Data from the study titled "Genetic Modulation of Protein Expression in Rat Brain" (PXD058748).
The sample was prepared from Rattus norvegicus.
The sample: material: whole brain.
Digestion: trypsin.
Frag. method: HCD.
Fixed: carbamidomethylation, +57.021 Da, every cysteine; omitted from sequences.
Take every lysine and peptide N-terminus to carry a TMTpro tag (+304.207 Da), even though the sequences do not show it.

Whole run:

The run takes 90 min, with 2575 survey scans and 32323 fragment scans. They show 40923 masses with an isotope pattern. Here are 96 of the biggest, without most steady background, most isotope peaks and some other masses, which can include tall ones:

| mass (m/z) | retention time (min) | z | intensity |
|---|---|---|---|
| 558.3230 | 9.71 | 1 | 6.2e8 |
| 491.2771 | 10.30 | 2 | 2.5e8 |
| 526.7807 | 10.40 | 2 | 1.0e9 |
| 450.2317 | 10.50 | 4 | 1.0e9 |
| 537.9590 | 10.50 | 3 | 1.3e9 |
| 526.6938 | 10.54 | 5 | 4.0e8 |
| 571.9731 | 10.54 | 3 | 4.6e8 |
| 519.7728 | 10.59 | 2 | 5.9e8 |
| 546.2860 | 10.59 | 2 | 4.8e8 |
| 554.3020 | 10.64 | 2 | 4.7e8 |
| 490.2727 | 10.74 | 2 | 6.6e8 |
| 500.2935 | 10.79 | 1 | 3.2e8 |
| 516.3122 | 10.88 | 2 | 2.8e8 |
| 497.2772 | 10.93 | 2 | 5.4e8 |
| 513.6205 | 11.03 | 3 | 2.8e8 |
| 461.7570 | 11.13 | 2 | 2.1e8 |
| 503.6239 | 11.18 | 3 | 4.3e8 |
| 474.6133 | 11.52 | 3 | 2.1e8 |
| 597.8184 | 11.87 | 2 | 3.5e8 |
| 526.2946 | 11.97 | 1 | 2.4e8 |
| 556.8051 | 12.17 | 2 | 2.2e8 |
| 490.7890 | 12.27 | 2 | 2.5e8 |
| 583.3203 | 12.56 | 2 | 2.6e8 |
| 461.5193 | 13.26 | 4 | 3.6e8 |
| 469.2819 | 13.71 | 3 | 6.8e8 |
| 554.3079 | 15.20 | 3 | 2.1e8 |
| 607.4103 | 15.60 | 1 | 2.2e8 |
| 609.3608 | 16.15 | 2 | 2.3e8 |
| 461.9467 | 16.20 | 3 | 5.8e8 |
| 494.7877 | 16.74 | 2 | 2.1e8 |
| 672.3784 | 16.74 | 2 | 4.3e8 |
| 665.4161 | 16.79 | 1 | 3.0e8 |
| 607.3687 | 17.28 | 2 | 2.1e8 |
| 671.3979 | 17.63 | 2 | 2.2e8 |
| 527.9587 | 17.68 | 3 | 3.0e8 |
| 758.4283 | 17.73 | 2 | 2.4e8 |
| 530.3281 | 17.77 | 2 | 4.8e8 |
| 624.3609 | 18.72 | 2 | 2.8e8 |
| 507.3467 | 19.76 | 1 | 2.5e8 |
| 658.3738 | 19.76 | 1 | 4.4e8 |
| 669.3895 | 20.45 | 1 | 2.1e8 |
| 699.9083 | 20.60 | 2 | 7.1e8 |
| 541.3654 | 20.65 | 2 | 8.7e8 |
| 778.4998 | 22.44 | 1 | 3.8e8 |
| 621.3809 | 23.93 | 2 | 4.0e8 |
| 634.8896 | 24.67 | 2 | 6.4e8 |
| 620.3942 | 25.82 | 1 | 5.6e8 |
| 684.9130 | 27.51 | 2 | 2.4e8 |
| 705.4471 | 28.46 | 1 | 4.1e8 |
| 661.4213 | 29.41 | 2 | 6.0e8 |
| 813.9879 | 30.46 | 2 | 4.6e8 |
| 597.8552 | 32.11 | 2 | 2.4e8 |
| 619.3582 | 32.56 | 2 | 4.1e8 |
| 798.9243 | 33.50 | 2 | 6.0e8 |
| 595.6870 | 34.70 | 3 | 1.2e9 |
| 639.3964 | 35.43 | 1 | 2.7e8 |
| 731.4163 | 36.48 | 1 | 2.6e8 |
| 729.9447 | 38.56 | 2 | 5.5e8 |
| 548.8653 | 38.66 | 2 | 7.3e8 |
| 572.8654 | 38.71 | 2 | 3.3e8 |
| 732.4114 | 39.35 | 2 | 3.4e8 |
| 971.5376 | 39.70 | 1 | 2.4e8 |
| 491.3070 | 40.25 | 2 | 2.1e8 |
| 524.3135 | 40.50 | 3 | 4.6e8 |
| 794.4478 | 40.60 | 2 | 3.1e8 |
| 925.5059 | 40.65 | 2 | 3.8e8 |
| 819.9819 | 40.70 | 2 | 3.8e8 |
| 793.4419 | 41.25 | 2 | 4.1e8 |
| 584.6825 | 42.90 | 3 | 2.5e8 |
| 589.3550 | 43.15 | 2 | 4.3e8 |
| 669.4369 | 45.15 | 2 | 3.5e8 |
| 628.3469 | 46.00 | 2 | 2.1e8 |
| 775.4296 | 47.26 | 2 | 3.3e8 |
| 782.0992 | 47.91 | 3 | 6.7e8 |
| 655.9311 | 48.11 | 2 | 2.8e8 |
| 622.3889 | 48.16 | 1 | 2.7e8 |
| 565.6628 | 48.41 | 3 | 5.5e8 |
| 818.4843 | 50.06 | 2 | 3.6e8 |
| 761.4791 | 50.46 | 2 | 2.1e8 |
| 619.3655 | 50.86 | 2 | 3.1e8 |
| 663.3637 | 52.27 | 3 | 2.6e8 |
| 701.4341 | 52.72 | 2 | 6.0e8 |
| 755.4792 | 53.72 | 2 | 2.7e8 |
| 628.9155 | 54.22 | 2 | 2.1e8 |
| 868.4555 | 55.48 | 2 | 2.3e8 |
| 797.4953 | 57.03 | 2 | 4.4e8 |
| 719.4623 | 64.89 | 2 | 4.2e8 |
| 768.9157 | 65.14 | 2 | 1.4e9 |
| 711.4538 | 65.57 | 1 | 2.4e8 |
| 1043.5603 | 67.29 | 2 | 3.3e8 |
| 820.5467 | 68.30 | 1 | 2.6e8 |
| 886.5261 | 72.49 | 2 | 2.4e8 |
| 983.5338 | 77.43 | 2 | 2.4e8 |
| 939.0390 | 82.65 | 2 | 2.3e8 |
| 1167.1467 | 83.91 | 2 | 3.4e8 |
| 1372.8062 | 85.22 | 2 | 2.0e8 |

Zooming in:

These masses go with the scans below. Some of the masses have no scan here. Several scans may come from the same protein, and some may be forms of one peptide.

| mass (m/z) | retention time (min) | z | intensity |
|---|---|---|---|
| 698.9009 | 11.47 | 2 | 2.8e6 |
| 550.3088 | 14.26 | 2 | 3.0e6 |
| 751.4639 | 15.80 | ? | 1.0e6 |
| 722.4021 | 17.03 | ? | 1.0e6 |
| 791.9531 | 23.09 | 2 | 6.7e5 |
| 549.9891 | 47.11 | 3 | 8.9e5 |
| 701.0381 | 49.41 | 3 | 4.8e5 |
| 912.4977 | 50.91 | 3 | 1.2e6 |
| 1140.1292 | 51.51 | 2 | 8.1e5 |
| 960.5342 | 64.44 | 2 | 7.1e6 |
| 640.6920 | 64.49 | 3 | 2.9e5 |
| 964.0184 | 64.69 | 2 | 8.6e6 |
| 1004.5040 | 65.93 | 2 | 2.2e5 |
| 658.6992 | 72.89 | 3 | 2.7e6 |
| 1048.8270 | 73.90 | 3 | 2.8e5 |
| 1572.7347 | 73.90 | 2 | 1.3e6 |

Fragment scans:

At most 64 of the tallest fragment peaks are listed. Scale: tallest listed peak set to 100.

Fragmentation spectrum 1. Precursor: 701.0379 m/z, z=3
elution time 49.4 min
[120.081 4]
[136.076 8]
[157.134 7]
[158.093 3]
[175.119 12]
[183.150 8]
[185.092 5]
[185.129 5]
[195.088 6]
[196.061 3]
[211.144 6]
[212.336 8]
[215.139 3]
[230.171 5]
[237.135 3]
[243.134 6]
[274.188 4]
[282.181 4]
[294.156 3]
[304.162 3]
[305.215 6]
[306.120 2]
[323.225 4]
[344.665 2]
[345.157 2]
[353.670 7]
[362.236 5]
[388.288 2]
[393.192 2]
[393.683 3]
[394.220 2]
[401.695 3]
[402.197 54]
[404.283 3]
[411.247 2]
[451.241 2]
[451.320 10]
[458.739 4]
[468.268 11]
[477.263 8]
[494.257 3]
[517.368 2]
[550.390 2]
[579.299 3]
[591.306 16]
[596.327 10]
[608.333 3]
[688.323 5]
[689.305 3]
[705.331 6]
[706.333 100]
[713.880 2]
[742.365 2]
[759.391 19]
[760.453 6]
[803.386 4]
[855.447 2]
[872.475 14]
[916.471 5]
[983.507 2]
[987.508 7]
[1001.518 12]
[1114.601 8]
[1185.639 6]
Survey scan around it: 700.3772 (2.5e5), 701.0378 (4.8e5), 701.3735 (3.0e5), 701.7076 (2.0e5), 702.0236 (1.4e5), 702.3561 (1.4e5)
Best match: GDNDPLALELYQGHVR - 0.99
Marked peaks: 175.119 [y1], 274.188 [y2], 411.247 [y3], 468.268 [y4], 596.327 [y5], 759.391 [y6], 872.475 [y7], 1001.518 [y8], 1114.601 [y9], 1185.639 [y10], 362.236 [b1], 477.263 [b2], 591.306 [b3], 706.333 [b4], 803.386 [b5], 916.471 [b6], 987.508 [b7], 158.093 [y1-NH3], 394.220 [y3-NH3], 451.241 [y4-NH3], 579.299 [y5-NH3], 742.365 [y6-NH3], 855.447 [y7-NH3], 983.507 [y8-H2O], 688.323 [b4-H2O], 689.305 [b4-NH3], 157.134 [internal LA-CO], 183.150 [internal PL-CO], 185.129 [internal LA], 195.088 [internal GH], 211.144 [internal PL], 215.139 [internal LE-CO], 237.135 [internal HV], 243.134 [internal LE], 282.181 [internal PLA], 294.156 [internal GHV], 136.076 [imm(Y)], 305.215 [cleaved tag]

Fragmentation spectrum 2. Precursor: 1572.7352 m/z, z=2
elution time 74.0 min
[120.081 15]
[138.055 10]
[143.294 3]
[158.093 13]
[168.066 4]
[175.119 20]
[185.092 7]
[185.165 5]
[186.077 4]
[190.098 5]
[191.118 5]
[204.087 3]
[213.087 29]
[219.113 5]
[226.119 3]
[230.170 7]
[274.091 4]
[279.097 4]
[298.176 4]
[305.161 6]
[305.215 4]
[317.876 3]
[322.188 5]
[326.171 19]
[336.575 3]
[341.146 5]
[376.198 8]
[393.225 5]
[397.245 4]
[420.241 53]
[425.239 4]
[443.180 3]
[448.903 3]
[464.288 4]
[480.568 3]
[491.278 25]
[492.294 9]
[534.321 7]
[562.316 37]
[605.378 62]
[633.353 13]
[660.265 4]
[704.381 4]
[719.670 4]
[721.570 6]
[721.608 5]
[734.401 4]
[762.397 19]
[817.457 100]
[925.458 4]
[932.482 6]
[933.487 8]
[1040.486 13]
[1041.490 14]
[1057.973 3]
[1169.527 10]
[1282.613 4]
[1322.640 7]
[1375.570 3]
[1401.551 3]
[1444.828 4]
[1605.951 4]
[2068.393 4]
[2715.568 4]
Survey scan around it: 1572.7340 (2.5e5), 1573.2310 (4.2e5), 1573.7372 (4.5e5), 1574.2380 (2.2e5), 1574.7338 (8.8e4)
Best match: DAAAEYDELAEPQDFQDDPDIVAFR - 0.99
Marked peaks: 175.119 [y1], 322.188 [y2], 393.225 [y3], 492.294 [y4], 605.378 [y5], 817.457 [y7], 932.482 [y8], 1322.640 [y11], 420.241 [b1], 491.278 [b2], 562.316 [b3], 633.353 [b4], 762.397 [b5], 925.458 [b6], 1040.486 [b7], 1169.527 [b8], 1282.613 [b9], 158.093 [y1-NH3], 305.161 [y2-NH3], 376.198 [y3-NH3], 534.321 [a3], 734.401 [a5], 185.092 [internal DP-CO], 191.118 [internal AF-CO], 213.087 [internal DP], 219.113 [internal AF], 226.119 [internal PQ], 279.097 [internal YD], 326.171 [internal PDI], 341.146 [internal PQD], 425.239 [internal PDIV], 120.081 [imm(F)], 305.215 [cleaved tag], 1041.490 [b7 M+1]

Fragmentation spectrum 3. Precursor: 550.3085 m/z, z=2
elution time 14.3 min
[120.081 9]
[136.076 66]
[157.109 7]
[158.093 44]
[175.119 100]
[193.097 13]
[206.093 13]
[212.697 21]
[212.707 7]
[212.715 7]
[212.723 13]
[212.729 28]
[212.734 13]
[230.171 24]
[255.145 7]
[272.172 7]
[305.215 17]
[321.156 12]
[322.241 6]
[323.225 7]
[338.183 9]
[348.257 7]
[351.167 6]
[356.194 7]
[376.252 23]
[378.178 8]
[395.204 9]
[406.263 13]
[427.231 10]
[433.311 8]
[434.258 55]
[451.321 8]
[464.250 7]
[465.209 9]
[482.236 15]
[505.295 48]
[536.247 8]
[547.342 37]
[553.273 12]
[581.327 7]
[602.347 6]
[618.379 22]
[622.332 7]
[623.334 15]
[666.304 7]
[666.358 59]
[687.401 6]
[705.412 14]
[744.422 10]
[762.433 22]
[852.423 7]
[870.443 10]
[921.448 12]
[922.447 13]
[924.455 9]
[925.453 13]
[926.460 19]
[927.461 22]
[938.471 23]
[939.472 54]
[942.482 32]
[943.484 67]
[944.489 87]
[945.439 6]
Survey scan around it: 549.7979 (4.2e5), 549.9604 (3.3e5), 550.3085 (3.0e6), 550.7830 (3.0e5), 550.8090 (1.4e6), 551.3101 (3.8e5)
Best match: ELASGYR - 0.99
Marked peaks: 175.119 [y1], 338.183 [y2], 395.204 [y3], 482.236 [y4], 553.273 [y5], 666.358 [y6], 434.258 [b1], 547.342 [b2], 618.379 [b3], 705.412 [b4], 762.433 [b5], 157.109 [y1-H2O], 158.093 [y1-NH3], 321.156 [y2-NH3], 378.178 [y3-NH3], 465.209 [y4-NH3], 536.247 [y5-NH3], 687.401 [b4-H2O], 744.422 [b5-H2O], 406.263 [a1], 136.076 [imm(Y)], 305.215 [cleaved tag]

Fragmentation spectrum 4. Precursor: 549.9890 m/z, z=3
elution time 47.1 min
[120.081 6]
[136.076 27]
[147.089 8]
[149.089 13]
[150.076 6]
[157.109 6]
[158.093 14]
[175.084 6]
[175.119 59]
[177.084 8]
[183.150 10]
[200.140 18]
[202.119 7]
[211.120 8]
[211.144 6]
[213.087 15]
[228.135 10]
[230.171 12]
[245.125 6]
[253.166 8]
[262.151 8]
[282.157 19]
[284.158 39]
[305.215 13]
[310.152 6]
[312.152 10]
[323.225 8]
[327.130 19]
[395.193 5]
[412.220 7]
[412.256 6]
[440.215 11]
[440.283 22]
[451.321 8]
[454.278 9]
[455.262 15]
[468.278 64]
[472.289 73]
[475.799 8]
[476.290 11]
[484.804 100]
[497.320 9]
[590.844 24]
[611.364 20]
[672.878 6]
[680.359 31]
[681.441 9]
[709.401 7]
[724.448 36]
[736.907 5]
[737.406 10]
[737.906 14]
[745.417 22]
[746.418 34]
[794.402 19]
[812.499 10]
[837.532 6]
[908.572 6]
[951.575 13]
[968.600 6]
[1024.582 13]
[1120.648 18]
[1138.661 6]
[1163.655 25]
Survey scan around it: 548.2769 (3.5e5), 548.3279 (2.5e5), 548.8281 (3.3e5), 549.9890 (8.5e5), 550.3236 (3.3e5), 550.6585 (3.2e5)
Best match: YPDNLLRPLSR - 0.99
Marked peaks: 175.119 [y1], 262.151 [y2], 472.289 [y4], 968.600 [y8], 484.804 [y8 2+], 590.844 [y10 2+], 468.278 [b1], 680.359 [b3], 794.402 [b4], 157.109 [y1-H2O], 158.093 [y1-NH3], 245.125 [y2-NH3], 454.278 [y4-H2O], 455.262 [y4-NH3], 228.135 [y4-NH3 2+], 611.364 [y5-NH3], 724.448 [y6-NH3], 837.532 [y7-NH3], 951.575 [y8-NH3], 475.799 [y8-H2O 2+], 476.290 [y8-NH3 2+], 1163.655 [y10-NH3], 440.283 [a1], 183.150 [internal PL-CO], 211.144 [internal PL], 213.087 [internal PD], 327.130 [internal PDN], 440.215 [internal PDNL], 497.320 [internal NLLR], 709.401 [internal PDNLLR], 136.076 [imm(Y)], 305.215 [cleaved tag]

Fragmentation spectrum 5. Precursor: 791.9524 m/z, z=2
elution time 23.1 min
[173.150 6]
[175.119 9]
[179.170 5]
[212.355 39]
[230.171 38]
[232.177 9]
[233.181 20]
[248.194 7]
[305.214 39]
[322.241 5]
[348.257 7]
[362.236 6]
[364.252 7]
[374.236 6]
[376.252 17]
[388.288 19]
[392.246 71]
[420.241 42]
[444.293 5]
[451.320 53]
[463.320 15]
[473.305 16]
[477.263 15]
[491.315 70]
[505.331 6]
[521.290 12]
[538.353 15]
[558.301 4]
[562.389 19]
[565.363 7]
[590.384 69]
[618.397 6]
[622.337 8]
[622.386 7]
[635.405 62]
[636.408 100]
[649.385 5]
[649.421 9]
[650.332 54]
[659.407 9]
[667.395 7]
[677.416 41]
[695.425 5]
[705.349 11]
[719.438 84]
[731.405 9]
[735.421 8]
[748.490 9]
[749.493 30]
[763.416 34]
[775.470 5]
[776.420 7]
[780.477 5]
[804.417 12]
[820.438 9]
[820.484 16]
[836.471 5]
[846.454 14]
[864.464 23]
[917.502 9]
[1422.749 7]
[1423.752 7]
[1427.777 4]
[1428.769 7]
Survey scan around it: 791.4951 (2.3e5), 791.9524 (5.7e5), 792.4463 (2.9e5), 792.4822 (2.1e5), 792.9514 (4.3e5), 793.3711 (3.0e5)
Best match: DTEITPGNK - 0.99
Marked peaks: 451.320 [y1], 565.363 [y2], 622.386 [y3], 719.438 [y4], 820.484 [y5], 420.241 [b1], 521.290 [b2], 650.332 [b3], 763.416 [b4], 864.464 [b5], 846.454 [b5-H2O], 392.246 [a1], 622.337 [a3], 735.421 [a4], 836.471 [a5], 305.214 [cleaved tag]

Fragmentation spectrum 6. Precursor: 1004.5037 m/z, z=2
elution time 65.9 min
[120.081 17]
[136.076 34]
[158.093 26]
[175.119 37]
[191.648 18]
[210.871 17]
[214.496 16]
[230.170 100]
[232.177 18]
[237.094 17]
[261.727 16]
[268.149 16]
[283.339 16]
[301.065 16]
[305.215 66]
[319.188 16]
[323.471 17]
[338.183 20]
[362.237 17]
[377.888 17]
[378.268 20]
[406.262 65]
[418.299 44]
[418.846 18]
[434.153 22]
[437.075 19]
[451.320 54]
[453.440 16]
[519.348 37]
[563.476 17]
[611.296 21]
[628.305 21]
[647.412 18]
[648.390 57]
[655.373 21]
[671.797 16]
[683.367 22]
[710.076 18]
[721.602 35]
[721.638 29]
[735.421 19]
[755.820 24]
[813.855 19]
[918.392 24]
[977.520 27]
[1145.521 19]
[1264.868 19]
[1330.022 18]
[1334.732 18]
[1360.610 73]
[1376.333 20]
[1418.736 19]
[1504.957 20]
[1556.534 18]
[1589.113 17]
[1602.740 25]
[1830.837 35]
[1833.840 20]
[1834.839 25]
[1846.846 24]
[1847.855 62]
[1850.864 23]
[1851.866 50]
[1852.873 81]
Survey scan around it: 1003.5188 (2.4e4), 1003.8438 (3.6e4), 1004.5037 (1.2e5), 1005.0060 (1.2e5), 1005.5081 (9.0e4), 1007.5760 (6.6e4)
Best match: TLESQNLFCCLYR - 0.99
Marked peaks: 175.119 [y1], 338.183 [y2], 611.296 [y4], 918.392 [y6], 1145.521 [y8], 1360.610 [y10], 1602.740 [y12], 406.262 [b1], 519.348 [b2], 648.390 [b3], 735.421 [b4], 977.520 [b6], 158.093 [y1-NH3], 378.268 [a1], 434.153 [internal CCL], 120.081 [imm(F)], 136.076 [imm(Y)], 305.215 [cleaved tag]

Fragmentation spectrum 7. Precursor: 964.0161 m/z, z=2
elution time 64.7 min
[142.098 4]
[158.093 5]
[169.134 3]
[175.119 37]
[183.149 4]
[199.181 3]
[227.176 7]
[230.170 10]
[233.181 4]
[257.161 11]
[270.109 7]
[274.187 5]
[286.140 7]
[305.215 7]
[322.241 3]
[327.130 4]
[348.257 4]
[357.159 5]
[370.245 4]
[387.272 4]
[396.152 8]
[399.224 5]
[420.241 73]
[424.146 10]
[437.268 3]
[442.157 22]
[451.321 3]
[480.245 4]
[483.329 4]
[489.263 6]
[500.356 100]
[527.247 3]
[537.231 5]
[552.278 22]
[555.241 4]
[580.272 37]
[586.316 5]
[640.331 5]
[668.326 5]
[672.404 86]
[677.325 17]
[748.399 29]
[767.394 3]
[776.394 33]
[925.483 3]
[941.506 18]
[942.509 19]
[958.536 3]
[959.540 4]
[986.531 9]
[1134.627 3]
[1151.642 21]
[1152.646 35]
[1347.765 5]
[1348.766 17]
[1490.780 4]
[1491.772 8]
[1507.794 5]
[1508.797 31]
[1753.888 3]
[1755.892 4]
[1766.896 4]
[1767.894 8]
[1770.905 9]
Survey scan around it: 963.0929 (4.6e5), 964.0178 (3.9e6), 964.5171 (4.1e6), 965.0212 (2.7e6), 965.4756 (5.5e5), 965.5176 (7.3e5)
Best match: DCPVPLPGDGDLLVR - 0.99
Marked peaks: 175.119 [y1], 274.187 [y2], 387.272 [y3], 500.356 [y4], 672.404 [y6], 941.506 [y9], 1151.642 [y11], 1347.765 [y13], 1507.794 [y14], 420.241 [b1], 580.272 [b2], 677.325 [b3], 776.394 [b4], 986.531 [b6], 158.093 [y1-NH3], 257.161 [y2-NH3], 370.245 [y3-NH3], 483.329 [y4-NH3], 1490.780 [y14-NH3], 552.278 [a2], 748.399 [a4], 958.536 [a6], 199.181 [internal LL-CO], 227.176 [internal LL], 270.109 [internal PGD], 286.140 [internal GDL], 327.130 [internal PGDG], 357.159 [internal CPV], 399.224 [internal GDLL], 442.157 [internal PGDGD], 480.245 [internal PLPGD], 555.241 [internal PGDGDL], 305.215 [cleaved tag], 942.509 [y9 M+1], 959.540 [a6 M+1]

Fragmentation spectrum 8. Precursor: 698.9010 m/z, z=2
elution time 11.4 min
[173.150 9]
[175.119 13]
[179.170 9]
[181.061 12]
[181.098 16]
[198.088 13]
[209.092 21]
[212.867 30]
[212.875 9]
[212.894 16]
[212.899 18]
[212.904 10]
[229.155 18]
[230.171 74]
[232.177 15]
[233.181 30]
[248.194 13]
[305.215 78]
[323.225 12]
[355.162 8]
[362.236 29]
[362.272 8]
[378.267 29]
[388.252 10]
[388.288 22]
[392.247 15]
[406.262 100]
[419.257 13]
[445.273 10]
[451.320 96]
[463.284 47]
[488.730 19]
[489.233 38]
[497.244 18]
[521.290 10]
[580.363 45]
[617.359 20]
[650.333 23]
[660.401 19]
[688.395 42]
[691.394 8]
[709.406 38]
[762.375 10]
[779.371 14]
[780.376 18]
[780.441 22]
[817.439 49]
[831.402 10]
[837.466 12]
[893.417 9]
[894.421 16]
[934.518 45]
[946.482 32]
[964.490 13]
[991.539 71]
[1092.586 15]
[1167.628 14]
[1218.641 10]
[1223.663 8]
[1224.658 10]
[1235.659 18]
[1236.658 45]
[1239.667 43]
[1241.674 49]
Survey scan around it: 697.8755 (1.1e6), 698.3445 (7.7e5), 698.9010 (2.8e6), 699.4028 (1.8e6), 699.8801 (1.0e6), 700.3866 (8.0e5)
Best match: TGPGAEEK - 0.99
Marked peaks: 451.320 [y1], 580.363 [y2], 709.406 [y3], 780.441 [y4], 837.466 [y5], 934.518 [y6], 991.539 [y7], 406.262 [b1], 463.284 [b2], 617.359 [b4], 688.395 [b5], 817.439 [b6], 946.482 [b7], 691.394 [y3-H2O], 445.273 [b2-H2O], 378.267 [a1], 660.401 [a5], 355.162 [internal PGAE], 305.215 [cleaved tag]

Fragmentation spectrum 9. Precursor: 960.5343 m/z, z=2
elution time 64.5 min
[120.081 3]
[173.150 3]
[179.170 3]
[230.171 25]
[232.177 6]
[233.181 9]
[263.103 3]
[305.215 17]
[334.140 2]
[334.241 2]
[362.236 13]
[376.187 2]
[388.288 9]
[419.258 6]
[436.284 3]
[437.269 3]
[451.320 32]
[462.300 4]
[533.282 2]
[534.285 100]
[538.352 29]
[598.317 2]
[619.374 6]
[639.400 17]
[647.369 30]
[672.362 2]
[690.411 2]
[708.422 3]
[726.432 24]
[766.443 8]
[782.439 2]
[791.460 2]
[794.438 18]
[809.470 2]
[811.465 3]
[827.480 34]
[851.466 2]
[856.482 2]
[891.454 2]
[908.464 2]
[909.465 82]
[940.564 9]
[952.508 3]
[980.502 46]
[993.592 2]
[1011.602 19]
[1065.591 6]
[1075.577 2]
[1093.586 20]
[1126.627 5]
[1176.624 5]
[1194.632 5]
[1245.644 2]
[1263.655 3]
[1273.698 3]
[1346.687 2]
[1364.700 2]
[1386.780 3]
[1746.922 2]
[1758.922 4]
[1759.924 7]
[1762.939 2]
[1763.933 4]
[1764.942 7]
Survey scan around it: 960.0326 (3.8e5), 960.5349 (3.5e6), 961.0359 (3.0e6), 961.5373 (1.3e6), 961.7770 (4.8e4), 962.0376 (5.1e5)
Best match: GGDLFDAITSTSK - 0.99
Marked peaks: 451.320 [y1], 538.352 [y2], 639.400 [y3], 726.432 [y4], 827.480 [y5], 940.564 [y6], 1011.602 [y7], 1126.627 [y8], 1273.698 [y9], 1386.780 [y10], 362.236 [b1], 419.258 [b2], 534.285 [b3], 647.369 [b4], 794.438 [b5], 909.465 [b6], 980.502 [b7], 1093.586 [b8], 1194.632 [b9], 708.422 [y4-H2O], 809.470 [y5-H2O], 993.592 [y7-H2O], 891.454 [b6-H2O], 1075.577 [b8-H2O], 1176.624 [b9-H2O], 1263.655 [b10-H2O], 1364.700 [b11-H2O], 334.241 [a1], 619.374 [a4], 766.443 [a5], 952.508 [a7], 1065.591 [a8], 263.103 [internal FD], 334.140 [internal FDA], 376.187 [internal DLF], 120.081 [imm(F)], 305.215 [cleaved tag]

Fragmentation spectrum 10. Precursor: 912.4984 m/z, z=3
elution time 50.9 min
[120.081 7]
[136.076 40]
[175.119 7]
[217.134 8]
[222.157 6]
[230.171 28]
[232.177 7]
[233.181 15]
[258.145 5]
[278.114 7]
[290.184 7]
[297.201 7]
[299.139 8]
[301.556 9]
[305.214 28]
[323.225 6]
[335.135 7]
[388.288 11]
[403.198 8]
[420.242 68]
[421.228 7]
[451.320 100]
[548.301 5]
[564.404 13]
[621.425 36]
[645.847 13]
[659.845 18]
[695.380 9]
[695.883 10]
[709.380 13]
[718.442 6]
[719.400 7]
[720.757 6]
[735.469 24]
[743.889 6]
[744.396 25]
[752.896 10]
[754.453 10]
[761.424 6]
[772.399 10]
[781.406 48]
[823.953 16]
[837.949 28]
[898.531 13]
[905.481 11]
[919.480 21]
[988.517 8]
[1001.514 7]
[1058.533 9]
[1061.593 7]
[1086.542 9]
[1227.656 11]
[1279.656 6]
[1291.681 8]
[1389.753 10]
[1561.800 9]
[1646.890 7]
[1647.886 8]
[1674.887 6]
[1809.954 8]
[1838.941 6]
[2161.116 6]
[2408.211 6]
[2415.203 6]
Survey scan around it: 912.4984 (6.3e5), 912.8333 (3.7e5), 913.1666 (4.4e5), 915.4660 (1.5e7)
Best match: DQGRPFQGQVSGLYYNGLK - 0.99
Marked peaks: 451.320 [y1], 564.404 [y2], 621.425 [y3], 735.469 [y4], 898.531 [y5], 1061.593 [y6], 420.242 [b1], 548.301 [b2], 761.424 [b4], 659.845 [b9 2+], 709.380 [b10 2+], 752.896 [b11 2+], 1561.800 [b12], 781.406 [b12 2+], 1674.887 [b13], 837.949 [b13 2+], 919.480 [b14 2+], 1086.542 [b17 2+], 718.442 [y4-NH3], 744.396 [b4-NH3], 421.228 [b5-NH3 2+], 988.517 [b6-NH3], 743.889 [b11-H2O 2+], 772.399 [b12-H2O 2+], 1646.890 [a13], 258.145 [internal SGL], 278.114 [internal YN], 335.135 [internal YNG], 120.081 [imm(F)], 136.076 [imm(Y)], 305.214 [cleaved tag], 1647.886 [a13 M+1]

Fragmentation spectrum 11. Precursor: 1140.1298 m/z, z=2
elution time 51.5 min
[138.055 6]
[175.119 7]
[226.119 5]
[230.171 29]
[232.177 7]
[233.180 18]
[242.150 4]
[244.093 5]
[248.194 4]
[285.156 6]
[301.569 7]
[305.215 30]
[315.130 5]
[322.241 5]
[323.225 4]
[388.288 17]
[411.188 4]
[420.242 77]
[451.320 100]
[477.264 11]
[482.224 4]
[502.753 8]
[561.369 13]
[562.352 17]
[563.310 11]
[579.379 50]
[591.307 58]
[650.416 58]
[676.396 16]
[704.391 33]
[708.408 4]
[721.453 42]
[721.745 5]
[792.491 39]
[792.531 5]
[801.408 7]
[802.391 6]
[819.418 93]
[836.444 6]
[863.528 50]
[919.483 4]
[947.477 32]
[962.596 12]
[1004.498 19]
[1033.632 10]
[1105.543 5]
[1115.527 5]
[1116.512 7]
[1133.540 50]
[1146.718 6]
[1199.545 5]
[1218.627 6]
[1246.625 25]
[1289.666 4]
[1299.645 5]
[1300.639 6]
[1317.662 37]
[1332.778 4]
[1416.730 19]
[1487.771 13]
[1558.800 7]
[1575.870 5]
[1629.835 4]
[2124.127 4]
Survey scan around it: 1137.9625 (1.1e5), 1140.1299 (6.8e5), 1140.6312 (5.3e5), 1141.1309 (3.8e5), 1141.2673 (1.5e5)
Best match: DGNLDQGELAVAAAAQK - 0.99
Marked peaks: 451.320 [y1], 579.379 [y2], 650.416 [y3], 721.453 [y4], 792.491 [y5], 863.528 [y6], 962.596 [y7], 1033.632 [y8], 1146.718 [y9], 1332.778 [y11], 1575.870 [y13], 420.242 [b1], 477.264 [b2], 591.307 [b3], 704.391 [b4], 819.418 [b5], 947.477 [b6], 1004.498 [b7], 1133.540 [b8], 1246.625 [b9], 1317.662 [b10], 1416.730 [b11], 1487.771 [b12], 1558.800 [b13], 1629.835 [b14], 561.369 [y2-H2O], 562.352 [y2-NH3], 801.408 [b5-H2O], 802.391 [b5-NH3], 1115.527 [b8-H2O], 1116.512 [b8-NH3], 1299.645 [b10-H2O], 1300.639 [b10-NH3], 563.310 [a3], 676.396 [a4], 919.483 [a6], 1105.543 [a8], 1218.627 [a9], 1289.666 [a10], 242.150 [internal AVA], 244.093 [internal DQ], 285.156 [internal GNL], 315.130 [internal QGE], 305.215 [cleaved tag]

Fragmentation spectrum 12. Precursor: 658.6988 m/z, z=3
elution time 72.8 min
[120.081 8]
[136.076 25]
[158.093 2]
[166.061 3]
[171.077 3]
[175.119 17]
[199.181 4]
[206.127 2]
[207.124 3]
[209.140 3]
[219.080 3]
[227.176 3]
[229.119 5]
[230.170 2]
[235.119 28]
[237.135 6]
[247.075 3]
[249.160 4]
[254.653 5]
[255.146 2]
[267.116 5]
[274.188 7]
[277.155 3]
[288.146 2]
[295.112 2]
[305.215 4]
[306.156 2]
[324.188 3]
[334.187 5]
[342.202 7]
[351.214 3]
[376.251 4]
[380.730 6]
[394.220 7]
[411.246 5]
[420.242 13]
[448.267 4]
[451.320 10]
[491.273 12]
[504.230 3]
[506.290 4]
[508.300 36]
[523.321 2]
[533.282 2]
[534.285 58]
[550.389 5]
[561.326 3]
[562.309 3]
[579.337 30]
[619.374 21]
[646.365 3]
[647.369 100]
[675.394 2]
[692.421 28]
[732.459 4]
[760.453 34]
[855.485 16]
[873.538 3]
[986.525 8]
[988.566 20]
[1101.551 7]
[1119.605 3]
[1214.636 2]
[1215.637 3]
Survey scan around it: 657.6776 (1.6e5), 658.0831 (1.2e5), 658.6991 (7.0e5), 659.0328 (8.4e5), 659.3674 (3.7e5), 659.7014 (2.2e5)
Best match: DNLLLDMYLAPHVR - 0.99
Marked peaks: 175.119 [y1], 274.188 [y2], 411.246 [y3], 206.127 [y3 2+], 508.300 [y4], 254.653 [y4 2+], 579.337 [y5], 692.421 [y6], 855.485 [y7], 986.525 [y8], 1101.551 [y9], 1214.636 [y10], 420.242 [b1], 534.285 [b2], 647.369 [b3], 760.453 [b4], 873.538 [b5], 988.566 [b6], 1119.605 [b7], 158.093 [y1-NH3], 394.220 [y3-NH3], 491.273 [y4-NH3], 562.309 [y5-NH3], 675.394 [y6-NH3], 506.290 [a2], 619.374 [a3], 732.459 [a4], 199.181 [internal LL-CO], 207.124 [internal PH-CO], 209.140 [internal HV-CO], 219.080 [internal DM-CO], 227.176 [internal LL], 229.119 [internal LD], 235.119 [internal PH], 237.135 [internal HV], 247.075 [internal DM], 249.160 [internal YL-CO], 267.116 [internal MY-CO], 277.155 [internal YL], 295.112 [internal MY], 306.156 [internal APH], 334.187 [internal PHV], 342.202 [internal LLD], 136.076 [imm(Y)], 305.215 [cleaved tag], 1215.637 [y10 M+1]

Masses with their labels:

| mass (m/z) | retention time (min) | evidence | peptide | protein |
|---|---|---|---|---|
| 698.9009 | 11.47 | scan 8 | TGPGAEEK | Plekha5 |
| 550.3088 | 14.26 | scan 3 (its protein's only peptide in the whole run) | ELASGYR | Cpd (rests on one peptide) |
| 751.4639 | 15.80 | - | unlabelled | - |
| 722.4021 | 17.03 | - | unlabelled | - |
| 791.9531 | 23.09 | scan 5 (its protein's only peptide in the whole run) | DTEITPGNK | Dnttip2 (rests on one peptide) |
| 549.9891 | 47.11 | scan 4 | YPDNLLRPLSR | Ptprn2 |
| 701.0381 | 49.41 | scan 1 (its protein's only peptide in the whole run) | GDNDPLALELYQGHVR | Slit3 (rests on one peptide) |
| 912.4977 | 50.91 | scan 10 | DQGRPFQGQVSGLYYNGLK | Nrxn2 |
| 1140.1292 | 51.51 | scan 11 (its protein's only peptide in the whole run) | DGNLDQGELAVAAAAQK | Vars2 (rests on one peptide) |
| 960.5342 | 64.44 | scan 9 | GGDLFDAITSTSK | Dclk1 |
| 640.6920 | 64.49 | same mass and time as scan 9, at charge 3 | GGDLFDAITSTSK | Dclk1 |
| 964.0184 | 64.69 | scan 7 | DCPVPLPGDGDLLVR | Ptgr3 |
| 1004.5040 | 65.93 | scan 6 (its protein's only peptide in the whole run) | TLESQNLFCCLYR | Vac14 (rests on one peptide) |
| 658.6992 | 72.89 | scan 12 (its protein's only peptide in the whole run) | DNLLLDMYLAPHVR | Gps1 (rests on one peptide) |
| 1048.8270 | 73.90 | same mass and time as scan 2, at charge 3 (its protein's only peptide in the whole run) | DAAAEYDELAEPQDFQDDPDIVAFR | Dctn4 (rests on one peptide) |
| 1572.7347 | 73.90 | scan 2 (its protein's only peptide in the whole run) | DAAAEYDELAEPQDFQDDPDIVAFR | Dctn4 (rests on one peptide) |